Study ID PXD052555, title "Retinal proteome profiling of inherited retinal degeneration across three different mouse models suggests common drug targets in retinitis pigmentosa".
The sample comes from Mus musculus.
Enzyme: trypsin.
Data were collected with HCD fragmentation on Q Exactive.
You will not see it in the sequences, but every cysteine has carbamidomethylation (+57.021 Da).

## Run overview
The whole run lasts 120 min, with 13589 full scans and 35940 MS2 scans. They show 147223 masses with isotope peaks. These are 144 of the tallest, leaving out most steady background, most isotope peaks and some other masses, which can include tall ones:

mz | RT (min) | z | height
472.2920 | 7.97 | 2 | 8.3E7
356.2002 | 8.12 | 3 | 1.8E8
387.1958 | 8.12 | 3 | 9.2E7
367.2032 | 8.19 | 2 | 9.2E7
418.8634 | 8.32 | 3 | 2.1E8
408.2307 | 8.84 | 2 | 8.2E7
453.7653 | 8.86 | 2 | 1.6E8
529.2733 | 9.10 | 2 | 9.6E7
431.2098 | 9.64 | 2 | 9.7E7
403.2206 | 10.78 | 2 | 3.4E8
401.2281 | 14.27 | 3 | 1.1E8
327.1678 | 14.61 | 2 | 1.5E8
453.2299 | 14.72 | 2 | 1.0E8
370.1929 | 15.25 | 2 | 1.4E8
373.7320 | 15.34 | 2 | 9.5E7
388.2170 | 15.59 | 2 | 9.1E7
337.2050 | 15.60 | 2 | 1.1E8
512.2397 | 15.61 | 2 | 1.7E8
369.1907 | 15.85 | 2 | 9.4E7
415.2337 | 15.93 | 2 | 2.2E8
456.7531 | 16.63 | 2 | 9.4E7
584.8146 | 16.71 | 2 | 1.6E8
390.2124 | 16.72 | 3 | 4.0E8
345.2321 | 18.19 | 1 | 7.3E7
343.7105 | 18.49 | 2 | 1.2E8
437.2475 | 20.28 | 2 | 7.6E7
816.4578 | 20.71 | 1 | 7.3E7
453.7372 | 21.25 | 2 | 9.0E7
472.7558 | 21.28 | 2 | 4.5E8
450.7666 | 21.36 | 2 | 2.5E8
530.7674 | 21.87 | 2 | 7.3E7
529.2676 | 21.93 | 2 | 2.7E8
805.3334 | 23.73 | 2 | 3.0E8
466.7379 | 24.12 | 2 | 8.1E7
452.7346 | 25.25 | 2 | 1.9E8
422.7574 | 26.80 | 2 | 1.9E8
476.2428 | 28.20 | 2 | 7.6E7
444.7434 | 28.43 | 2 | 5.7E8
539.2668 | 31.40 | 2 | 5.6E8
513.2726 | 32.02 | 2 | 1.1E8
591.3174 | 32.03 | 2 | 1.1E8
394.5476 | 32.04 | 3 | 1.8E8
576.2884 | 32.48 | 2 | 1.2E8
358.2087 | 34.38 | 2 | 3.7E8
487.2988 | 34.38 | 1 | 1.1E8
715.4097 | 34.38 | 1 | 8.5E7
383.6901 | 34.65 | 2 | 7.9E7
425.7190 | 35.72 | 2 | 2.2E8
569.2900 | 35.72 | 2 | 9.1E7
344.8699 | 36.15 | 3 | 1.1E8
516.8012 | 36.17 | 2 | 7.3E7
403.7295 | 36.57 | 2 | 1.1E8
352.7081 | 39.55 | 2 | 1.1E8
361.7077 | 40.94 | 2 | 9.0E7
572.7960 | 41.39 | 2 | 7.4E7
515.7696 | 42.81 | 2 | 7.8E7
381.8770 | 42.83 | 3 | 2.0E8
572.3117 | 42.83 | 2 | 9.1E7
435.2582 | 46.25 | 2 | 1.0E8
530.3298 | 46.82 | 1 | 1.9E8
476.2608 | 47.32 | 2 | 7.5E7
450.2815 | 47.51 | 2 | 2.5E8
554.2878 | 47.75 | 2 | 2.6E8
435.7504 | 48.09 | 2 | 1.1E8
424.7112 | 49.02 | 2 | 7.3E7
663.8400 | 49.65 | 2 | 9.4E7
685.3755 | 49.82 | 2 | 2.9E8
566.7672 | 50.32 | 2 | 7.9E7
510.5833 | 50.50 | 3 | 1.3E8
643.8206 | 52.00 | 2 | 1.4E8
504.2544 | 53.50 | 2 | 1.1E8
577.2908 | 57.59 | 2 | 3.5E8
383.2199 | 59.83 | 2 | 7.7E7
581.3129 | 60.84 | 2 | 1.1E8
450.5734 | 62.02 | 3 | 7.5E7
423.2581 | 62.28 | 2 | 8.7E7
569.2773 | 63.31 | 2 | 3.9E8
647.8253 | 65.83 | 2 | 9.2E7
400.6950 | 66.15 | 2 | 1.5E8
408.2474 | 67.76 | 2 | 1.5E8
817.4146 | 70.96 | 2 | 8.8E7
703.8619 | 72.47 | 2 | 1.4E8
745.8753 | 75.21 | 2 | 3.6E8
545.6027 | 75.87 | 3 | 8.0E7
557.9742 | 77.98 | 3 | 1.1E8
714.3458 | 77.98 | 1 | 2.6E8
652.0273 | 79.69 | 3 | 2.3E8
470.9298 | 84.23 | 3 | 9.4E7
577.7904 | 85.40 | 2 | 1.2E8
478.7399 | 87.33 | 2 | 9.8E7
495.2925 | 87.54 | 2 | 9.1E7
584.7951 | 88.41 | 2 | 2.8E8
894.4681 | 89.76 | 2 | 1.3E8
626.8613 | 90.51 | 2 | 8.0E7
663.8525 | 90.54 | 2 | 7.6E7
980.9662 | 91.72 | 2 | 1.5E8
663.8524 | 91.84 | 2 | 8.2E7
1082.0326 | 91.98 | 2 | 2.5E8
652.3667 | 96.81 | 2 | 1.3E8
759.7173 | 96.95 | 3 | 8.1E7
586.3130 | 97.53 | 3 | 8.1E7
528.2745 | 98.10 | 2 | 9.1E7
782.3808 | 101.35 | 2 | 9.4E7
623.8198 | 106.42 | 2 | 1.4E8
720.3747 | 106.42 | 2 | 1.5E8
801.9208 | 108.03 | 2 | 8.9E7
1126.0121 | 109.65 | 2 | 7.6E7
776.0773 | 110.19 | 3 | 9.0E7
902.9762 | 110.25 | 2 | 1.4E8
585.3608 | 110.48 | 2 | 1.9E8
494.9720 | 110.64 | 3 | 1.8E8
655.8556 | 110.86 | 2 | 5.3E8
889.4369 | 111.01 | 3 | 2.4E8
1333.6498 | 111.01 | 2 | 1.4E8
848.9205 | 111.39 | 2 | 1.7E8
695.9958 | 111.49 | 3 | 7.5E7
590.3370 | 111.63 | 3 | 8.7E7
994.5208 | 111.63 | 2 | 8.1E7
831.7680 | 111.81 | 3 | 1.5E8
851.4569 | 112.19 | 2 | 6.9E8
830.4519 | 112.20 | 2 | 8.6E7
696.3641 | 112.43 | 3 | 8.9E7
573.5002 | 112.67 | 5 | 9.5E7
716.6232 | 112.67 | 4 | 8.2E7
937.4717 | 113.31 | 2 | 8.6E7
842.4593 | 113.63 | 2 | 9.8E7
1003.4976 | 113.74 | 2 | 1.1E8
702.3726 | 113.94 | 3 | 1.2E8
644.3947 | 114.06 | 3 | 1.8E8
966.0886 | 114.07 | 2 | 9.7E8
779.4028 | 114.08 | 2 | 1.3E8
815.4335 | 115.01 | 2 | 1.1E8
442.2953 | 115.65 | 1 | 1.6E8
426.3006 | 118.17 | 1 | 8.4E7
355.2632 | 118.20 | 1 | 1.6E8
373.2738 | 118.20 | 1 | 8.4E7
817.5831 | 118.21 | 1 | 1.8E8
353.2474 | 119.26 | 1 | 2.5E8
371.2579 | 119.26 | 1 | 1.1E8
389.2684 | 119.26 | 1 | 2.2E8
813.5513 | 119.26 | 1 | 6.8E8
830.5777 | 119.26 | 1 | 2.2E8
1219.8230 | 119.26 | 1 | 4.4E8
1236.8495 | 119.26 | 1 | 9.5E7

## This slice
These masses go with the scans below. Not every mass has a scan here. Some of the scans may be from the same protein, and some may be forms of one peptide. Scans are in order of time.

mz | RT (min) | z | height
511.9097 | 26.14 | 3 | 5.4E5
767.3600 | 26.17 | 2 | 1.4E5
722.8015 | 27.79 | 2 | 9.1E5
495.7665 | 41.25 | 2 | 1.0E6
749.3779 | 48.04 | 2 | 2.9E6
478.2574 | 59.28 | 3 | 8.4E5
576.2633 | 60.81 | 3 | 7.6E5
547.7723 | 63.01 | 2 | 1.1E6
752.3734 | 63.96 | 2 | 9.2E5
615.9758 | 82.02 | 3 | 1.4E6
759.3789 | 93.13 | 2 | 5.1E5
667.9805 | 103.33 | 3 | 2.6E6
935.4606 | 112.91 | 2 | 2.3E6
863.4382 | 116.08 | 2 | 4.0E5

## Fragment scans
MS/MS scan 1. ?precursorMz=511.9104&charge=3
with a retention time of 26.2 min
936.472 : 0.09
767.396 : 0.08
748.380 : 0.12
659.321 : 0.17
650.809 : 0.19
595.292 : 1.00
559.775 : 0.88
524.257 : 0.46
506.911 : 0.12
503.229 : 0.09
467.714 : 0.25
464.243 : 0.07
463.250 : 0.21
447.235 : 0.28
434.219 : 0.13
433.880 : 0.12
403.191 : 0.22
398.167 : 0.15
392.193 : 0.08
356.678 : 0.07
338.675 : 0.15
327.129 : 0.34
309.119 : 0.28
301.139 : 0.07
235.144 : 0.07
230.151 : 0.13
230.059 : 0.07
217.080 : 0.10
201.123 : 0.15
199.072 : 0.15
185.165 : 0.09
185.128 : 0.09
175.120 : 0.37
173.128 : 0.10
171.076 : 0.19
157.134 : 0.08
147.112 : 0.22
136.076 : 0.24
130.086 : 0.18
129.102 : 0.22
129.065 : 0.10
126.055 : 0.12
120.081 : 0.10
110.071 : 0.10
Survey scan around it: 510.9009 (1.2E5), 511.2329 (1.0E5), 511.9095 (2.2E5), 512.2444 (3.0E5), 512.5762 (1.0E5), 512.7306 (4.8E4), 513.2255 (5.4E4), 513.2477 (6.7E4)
Assignment: ESQAALEERESER
Conf.: high
From: Protein O-GlcNAcase (Oga, Q9EQQ9)
Labelled peaks: 595.292: y10++ | 559.775: y9++ | 524.257: y8++ | 175.120: y1 | 327.129: b3-H2O | 467.714: y7++ | 403.191: y6++ | 650.809: y11-NH3++ | 659.321: y11++ | 398.167: b4-H2O | 338.675: y5++ | 199.072: b2-H2O | 217.080: b2 | 185.128: int(AL) | 157.134: int(AL-CO)

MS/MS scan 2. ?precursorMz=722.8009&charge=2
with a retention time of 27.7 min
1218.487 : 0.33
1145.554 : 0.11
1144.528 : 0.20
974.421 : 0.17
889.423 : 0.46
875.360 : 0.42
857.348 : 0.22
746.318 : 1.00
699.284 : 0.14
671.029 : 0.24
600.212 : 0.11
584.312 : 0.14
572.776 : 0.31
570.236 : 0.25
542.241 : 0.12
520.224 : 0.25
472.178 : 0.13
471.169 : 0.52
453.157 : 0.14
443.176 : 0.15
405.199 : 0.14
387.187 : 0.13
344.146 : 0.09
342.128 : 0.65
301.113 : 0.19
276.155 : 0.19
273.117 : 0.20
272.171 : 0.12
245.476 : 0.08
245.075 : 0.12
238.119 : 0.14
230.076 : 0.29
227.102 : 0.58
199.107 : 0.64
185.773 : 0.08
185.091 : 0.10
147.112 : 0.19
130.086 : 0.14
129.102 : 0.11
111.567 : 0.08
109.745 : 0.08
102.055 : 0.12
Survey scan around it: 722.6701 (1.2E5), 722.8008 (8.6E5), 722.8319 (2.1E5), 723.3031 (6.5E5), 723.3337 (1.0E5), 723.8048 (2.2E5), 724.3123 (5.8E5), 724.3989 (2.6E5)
Assignment: PEDEVEPEDEEK
Conf.: high
From: Transcription elongation factor A protein-like 3 (Tceal3, Q8R0A5)
Labelled peaks: 746.318: y6 | 342.128: b3 | 199.107: a2 | 227.102: b2 | 471.169: b4 | 875.360: y7 | 1218.487: y10 | 520.224: y4 | 570.236: b5 | 857.348: y7-H2O | 147.112: y1 | 276.155: y2 | 974.421: y8 | 443.176: a4 | 699.284: b6 | 453.157: b4-H2O | 130.086: y1-NH3 | 405.199: y3 | 387.187: y3-H2O | 245.075: int(ED) | 542.241: a5 | 102.055: immonium E | 129.102: y1-H2O | 600.212: int(PEDEE) | 344.146: int(DEV)

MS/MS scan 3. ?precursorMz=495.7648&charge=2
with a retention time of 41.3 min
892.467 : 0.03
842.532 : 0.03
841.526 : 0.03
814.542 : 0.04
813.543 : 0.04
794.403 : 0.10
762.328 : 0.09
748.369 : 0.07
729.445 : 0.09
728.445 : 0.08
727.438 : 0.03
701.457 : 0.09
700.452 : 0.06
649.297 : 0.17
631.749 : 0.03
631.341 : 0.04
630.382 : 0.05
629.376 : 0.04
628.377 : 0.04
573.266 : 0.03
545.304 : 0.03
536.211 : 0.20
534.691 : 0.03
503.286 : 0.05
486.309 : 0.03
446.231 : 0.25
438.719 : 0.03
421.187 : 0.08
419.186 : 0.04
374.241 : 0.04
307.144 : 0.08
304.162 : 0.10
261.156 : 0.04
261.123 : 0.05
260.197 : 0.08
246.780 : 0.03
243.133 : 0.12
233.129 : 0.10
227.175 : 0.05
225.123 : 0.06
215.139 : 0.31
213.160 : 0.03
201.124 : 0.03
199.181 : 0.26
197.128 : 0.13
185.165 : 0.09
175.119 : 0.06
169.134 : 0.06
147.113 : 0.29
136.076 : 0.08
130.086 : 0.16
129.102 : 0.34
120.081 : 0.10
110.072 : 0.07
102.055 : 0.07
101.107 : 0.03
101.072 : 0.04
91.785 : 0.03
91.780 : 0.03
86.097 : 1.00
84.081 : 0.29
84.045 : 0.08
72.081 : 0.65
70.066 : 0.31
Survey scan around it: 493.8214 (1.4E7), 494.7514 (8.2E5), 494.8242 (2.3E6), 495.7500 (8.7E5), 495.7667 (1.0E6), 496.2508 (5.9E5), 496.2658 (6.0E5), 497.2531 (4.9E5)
Assignment: VPYQELGGK
Conf.: high
From: Synaptotagmin (syt II, Q9JM89)
Labelled peaks: 86.097: immonium L/I | 72.081: immonium V | 129.102: y1-H2O | 70.066: immonium P | 147.113: y1 | 84.081: immonium K-NH3 | 446.231: y8++ | 130.086: y1-NH3 | 197.128: b2 | 794.403: y7 | 233.129: int(PY-CO) | 84.045: immonium E-H2O | 136.076: immonium Y | 102.055: immonium E | 169.134: a2 | 261.123: int(PY) | 503.286: y5 | 261.156: y3 | 631.341: y6 | 101.072: immonium Q | 374.241: y4 | 101.107: immonium K
Looks chimeric with: ELVLDNCK [z=2] - 243.133: b2 | 307.144: y2 | 421.187: y3 | 536.211: y4 | 649.297: y5 | 748.369: y6

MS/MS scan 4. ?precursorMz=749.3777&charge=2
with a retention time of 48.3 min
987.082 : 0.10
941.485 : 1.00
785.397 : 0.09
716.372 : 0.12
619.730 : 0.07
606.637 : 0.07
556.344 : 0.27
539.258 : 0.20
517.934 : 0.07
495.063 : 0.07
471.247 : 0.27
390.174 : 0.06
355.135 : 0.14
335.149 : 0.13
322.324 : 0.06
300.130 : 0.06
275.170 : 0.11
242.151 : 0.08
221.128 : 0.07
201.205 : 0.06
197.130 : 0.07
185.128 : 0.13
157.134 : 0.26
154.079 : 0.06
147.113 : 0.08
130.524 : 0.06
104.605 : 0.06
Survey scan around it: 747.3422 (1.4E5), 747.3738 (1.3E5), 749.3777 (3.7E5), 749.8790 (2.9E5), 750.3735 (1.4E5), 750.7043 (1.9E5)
Assignment: no peptide assigned

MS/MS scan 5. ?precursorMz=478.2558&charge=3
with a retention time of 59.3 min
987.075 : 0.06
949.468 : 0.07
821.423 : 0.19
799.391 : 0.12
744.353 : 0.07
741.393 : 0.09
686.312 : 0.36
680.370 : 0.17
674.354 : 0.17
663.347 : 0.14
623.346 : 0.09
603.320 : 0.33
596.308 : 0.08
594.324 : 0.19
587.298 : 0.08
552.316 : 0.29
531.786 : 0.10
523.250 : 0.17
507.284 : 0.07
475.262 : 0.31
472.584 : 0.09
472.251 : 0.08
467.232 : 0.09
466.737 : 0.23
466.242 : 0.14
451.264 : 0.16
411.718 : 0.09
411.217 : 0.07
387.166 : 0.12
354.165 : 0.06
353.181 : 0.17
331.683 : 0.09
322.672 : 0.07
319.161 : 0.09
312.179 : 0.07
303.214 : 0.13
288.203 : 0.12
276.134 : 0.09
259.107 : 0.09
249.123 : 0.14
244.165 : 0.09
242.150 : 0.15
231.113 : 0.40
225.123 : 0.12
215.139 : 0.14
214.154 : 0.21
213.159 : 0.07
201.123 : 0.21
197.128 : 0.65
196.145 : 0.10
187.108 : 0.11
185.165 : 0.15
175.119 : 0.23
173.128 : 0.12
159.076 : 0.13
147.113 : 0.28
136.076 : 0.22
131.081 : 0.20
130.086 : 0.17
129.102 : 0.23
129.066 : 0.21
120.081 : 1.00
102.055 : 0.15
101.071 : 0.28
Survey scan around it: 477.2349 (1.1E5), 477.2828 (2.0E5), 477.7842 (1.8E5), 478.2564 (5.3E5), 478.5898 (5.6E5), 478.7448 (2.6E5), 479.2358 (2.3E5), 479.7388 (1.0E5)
Assignment: QIEIQFAQGDRK
Conf.: high
From: Serine/arginine-rich splicing factor 10 (Srsf10, Q9R0U0)
Labelled peaks: 120.081: immonium F | 603.320: y5 | 475.262: y4 | 147.113: y1 | 101.071: a1 | 466.737: y8-NH3++ | 129.102: y1-H2O | 214.154: a2 | 594.324: b5-H2O | 821.423: y7 | 674.354: y6 | 130.086: y1-NH3 | 353.181: b3-H2O | 242.150: b2 | 102.055: immonium E | 466.242: y8-H2O++ | 303.214: y2 | 225.123: b2-NH3 | 531.786: y9++ | 741.393: b6-H2O | 472.584: precursor-NH3+++ | 276.134: int(QF) | 596.308: y10++ | 587.298: y10-H2O++ | 472.251: precursor-H2O+++ | 411.217: y7++ | 354.165: b3-NH3

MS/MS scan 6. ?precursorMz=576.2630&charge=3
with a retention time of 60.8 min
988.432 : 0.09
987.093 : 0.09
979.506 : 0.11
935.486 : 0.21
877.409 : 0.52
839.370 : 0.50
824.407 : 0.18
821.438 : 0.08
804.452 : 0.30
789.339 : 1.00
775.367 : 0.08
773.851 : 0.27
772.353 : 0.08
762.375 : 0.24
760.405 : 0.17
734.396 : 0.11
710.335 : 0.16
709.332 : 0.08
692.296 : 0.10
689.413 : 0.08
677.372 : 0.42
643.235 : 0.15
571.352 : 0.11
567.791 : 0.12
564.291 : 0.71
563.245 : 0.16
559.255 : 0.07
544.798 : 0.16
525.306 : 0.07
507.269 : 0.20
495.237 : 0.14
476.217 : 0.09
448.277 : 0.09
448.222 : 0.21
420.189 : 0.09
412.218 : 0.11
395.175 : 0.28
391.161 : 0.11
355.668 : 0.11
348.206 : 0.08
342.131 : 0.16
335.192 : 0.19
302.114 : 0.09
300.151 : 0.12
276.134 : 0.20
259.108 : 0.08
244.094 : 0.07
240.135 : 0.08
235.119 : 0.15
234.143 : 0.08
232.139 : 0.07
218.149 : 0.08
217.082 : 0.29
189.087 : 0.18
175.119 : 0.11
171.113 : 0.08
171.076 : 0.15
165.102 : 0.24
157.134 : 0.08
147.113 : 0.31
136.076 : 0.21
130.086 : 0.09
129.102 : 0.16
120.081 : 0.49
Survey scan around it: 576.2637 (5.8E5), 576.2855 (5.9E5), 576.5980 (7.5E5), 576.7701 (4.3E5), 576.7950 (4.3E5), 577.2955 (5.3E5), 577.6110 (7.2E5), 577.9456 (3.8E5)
Assignment: PHLM[+15.9949]SQEVPEDWDK
Conf.: high
From: Protein disulfide-isomerase (P4hb, P09103)
Labelled peaks: 789.339: y6 | 839.370: b7 | 147.113: y1 | 395.175: y6++ | 448.222: y3 | 129.102: y1-H2O | 563.245: y4 | 342.131: int(PED) | 710.335: b6 | 643.235: int(PEDWD) | 235.119: b2 | 495.237: b4 | 355.668: b6++ | 692.296: y5 | 476.217: int(LM[+15.9949]SQ) | 130.086: y1-NH3 | 420.189: b7++ | 348.206: b3

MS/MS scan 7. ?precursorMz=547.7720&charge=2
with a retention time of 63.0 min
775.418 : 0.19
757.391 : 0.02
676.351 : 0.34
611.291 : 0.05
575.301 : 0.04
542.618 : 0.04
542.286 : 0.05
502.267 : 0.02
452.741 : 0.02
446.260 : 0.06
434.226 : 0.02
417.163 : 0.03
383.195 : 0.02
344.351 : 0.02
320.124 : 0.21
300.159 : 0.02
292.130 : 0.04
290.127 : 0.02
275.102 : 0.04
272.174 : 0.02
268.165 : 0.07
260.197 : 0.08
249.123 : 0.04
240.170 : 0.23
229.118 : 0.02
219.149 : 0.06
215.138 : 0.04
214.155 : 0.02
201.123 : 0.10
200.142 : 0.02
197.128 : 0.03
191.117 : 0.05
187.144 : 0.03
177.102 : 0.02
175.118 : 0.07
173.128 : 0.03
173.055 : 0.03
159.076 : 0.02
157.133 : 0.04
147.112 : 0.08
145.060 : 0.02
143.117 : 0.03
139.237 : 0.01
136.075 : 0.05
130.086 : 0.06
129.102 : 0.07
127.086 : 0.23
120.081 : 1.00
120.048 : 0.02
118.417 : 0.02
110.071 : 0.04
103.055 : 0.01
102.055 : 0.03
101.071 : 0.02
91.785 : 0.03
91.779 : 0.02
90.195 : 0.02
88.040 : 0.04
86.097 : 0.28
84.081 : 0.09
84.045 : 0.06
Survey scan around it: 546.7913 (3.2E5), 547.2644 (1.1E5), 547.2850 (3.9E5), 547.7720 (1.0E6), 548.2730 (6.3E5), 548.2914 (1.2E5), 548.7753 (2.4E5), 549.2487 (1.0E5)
Assignment: DGFVTEGELK
Conf.: high
From: a variant or close relative of Calumenin (Calu, O35887)
Labelled peaks: 120.081: immonium F | 676.351: y6 | 86.097: immonium L/I | 320.124: b3 | 775.418: y7 | 201.123: int(VT) | 84.081: immonium K-NH3 | 147.112: y1 | 260.197: y2 | 129.102: y1-H2O | 130.086: y1-NH3 | 84.045: immonium E-H2O | 446.260: y4 | 575.301: y5 | 292.130: a3 | 88.040: a1 | 173.128: int(VT-CO) | 102.055: immonium E | 417.163: int(TEGE) | 173.055: b2 | 452.741: y8-H2O++ | 145.060: a2

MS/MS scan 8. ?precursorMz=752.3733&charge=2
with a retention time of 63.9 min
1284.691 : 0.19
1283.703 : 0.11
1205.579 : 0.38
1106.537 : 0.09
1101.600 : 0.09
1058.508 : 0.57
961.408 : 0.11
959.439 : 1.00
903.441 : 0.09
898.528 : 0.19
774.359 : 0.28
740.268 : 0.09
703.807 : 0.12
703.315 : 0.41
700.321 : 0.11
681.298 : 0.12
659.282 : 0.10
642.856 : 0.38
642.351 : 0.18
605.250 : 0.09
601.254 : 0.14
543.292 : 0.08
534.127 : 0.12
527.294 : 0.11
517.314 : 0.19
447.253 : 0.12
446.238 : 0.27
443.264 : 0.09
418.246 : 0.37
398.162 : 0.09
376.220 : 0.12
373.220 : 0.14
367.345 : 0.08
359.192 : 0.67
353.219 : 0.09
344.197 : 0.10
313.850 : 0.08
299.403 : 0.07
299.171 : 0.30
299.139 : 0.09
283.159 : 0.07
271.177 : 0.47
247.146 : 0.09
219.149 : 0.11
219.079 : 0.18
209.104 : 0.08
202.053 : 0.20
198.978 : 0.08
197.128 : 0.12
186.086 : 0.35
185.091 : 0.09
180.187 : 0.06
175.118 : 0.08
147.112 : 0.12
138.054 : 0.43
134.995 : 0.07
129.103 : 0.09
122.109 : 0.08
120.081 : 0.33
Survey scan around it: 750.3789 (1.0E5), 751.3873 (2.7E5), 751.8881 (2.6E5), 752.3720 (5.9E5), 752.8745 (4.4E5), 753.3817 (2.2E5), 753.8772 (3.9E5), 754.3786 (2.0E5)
Assignment: GAGLFVGQAGTADPDK
Conf.: high
From: Collagen alpha-1(XVIII) chain (Col18a1, P39061)
Labelled peaks: 959.439: y10 | 359.192: y3 | 1058.508: y11 | 271.177: a4 | 1205.579: y12 | 418.246: a5 | 186.086: b3 | 120.081: immonium F | 299.171: b4 | 774.359: y8 | 446.238: b5 | 147.112: y1 | 527.294: b6-H2O | 129.103: y1-H2O

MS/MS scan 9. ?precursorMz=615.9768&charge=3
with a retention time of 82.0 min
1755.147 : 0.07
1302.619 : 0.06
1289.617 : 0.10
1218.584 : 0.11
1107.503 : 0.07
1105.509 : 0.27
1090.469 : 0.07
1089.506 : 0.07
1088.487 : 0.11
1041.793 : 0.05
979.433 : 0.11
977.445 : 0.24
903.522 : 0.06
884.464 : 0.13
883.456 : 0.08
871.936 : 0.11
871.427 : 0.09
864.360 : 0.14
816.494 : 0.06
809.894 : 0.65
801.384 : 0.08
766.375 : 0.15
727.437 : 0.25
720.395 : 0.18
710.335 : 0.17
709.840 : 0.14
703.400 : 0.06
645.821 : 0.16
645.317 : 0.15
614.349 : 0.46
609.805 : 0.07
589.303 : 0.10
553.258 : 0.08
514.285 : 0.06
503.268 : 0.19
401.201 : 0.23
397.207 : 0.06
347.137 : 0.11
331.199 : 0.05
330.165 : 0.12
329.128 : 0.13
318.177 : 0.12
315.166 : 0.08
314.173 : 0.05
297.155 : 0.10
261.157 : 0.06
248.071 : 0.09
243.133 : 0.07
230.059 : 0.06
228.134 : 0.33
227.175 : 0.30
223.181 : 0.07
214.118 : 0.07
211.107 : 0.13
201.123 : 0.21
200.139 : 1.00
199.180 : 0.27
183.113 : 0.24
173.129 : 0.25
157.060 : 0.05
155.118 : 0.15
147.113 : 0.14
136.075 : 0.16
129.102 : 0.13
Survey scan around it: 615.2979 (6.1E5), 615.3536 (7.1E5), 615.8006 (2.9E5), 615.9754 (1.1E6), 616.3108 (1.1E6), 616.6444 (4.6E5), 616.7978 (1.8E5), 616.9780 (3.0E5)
Assignment: NLSLEAIQLCDRDGNK
Conf.: high
From: Phytanoyl-CoA hydroxylase-interacting protein-like (Phyhipl, Q8BGT8)
Labelled peaks: 200.139: a2 | 809.894: y14++ | 228.134: b2 | 1105.509: y9 | 173.129: int(LS-CO) | 977.445: y8 | 183.113: int(LS-H2O) | 401.201: int(SLEA) | 201.123: int(LS) | 710.335: y12++ isotope | 645.821: y11++ isotope | 766.375: y13++ | 645.317: y11++ | 709.840: y12++ | 864.360: y7 | 147.113: y1 | 211.107: b2-NH3 | 129.102: y1-H2O | 330.165: int(SLE) | 318.177: y3 | 1088.487: y9-NH3 | 1218.584: y10 | 589.303: y5 | 297.155: b3-H2O | 1289.617: y11 | 801.384: y14-NH3++ | 315.166: b3 | 553.258: y9++ | 609.805: y10++ | 243.133: int(LE) | 261.157: y2 | 314.173: int(LEA)

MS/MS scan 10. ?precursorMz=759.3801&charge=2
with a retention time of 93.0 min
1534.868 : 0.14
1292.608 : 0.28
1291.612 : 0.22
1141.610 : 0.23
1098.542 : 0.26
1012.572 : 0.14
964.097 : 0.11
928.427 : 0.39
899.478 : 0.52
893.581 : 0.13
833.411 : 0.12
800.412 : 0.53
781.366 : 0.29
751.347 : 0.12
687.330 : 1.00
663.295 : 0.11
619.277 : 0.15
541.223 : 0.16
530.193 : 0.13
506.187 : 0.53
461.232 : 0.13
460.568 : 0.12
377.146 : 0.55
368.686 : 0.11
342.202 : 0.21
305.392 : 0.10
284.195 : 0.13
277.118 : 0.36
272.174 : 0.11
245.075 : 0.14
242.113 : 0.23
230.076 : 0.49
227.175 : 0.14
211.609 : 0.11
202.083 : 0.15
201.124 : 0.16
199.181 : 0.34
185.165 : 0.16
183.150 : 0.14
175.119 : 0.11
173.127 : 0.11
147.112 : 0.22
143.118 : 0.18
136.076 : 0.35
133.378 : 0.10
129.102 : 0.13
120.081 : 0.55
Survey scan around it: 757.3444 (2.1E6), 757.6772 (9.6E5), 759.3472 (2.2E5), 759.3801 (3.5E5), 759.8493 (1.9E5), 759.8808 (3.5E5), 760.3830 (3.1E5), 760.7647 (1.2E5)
Assignment: NDFEIVLPENAEK
Conf.: high
From: Cell division cycle 5-like protein (Cdc5l, Q6A068)
Labelled peaks: 687.330: y6 | 120.081: immonium F | 377.146: b3 | 800.412: y7 | 506.187: b4 | 899.478: y8 | 230.076: b2 | 277.118: int(FE) | 1141.610: y10 | 147.112: y1 | 342.202: int(EIV) | 541.223: int(PENAE) | 619.277: b5 | 202.083: a2 | 1012.572: y9 | 461.232: y4 | 129.102: y1-H2O

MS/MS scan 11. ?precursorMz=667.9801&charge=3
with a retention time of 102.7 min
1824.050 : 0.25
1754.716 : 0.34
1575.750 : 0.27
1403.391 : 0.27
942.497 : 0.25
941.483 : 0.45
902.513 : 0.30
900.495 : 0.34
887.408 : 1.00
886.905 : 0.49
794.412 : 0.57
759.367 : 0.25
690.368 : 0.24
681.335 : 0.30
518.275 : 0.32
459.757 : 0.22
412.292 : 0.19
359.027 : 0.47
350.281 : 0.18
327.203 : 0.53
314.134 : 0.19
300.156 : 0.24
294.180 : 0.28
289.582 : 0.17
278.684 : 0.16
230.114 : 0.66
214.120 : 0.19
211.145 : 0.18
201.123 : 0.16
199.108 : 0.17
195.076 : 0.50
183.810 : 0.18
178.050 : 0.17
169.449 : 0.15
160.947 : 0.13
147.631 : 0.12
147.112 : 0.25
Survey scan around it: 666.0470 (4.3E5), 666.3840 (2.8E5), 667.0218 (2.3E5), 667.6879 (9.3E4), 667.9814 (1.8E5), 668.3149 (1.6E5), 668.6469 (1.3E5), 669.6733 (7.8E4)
Assignment: TQPTDEEM[+15.9949]LFIYSHFK
Conf.: fairly high
From: Acyl-CoA-binding protein (Dbi, P31786)
Labelled peaks: 887.408: y14++ isotope | 230.114: b2 | 794.412: y6 | 886.905: y14++ | 941.483: y7 | 518.275: y4 | 681.335: y5 | 294.180: y2 | 147.112: y1 | 314.134: int(PTD)

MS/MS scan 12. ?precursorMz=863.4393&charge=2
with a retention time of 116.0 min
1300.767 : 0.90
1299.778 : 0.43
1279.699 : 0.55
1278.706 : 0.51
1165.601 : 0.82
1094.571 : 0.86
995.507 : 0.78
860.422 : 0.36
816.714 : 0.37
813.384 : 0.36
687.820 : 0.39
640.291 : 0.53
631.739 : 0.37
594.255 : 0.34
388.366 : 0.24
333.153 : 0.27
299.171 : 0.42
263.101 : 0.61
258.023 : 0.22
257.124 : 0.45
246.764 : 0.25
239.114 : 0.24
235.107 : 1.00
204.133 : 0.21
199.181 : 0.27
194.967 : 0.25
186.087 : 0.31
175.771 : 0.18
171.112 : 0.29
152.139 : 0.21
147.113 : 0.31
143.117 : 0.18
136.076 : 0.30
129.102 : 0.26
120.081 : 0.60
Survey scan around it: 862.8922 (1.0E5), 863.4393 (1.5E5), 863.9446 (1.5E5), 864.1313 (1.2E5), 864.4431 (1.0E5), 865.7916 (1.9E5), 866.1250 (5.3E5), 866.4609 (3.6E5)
Assignment: DFGQLAVELLDQSYK
Conf.: high
From: Transient receptor potential cation channel subfamily M member 1 (Trpm1, Q2TV84) (or a close relative)
Labelled peaks: 235.107: a2 | 1094.571: y9 | 1165.601: y10 | 995.507: y8 | 263.101: b2 | 120.081: immonium F | 1279.699: y11 isotope | 640.291: y5 | 1278.706: y11 | 299.171: int(GQL) | 860.422: b8 | 147.113: y1 | 186.087: int(GQ) | 136.076: immonium Y | 171.112: int(AV) | 333.153: int(FGQ) | 129.102: y1-H2O | 143.117: int(AV-CO)

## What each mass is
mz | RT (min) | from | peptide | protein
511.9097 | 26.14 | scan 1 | ESQAALEERESER | Oga
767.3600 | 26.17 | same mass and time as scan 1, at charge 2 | ESQAALEERESER | Oga
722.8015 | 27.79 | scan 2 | PEDEVEPEDEEK | Tceal3
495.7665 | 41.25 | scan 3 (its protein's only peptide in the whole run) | VPYQELGGK | syt II (rests on one peptide)
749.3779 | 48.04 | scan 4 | not assigned | -
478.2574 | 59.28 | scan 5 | QIEIQFAQGDRK | Srsf10
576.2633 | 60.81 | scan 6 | PHLM[+15.9949]SQEVPEDWDK | P4hb
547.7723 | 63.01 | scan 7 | DGFVTEGELK | a variant or close relative of Calu
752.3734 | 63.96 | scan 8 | GAGLFVGQAGTADPDK | Col18a1
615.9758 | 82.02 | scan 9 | NLSLEAIQLCDRDGNK | Phyhipl
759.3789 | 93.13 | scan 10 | NDFEIVLPENAEK | Cdc5l
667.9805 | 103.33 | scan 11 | TQPTDEEM[+15.9949]LFIYSHFK | Dbi
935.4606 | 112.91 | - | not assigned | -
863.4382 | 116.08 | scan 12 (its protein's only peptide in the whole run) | DFGQLAVELLDQSYK | Trpm1 (or a close relative) (rests on one peptide)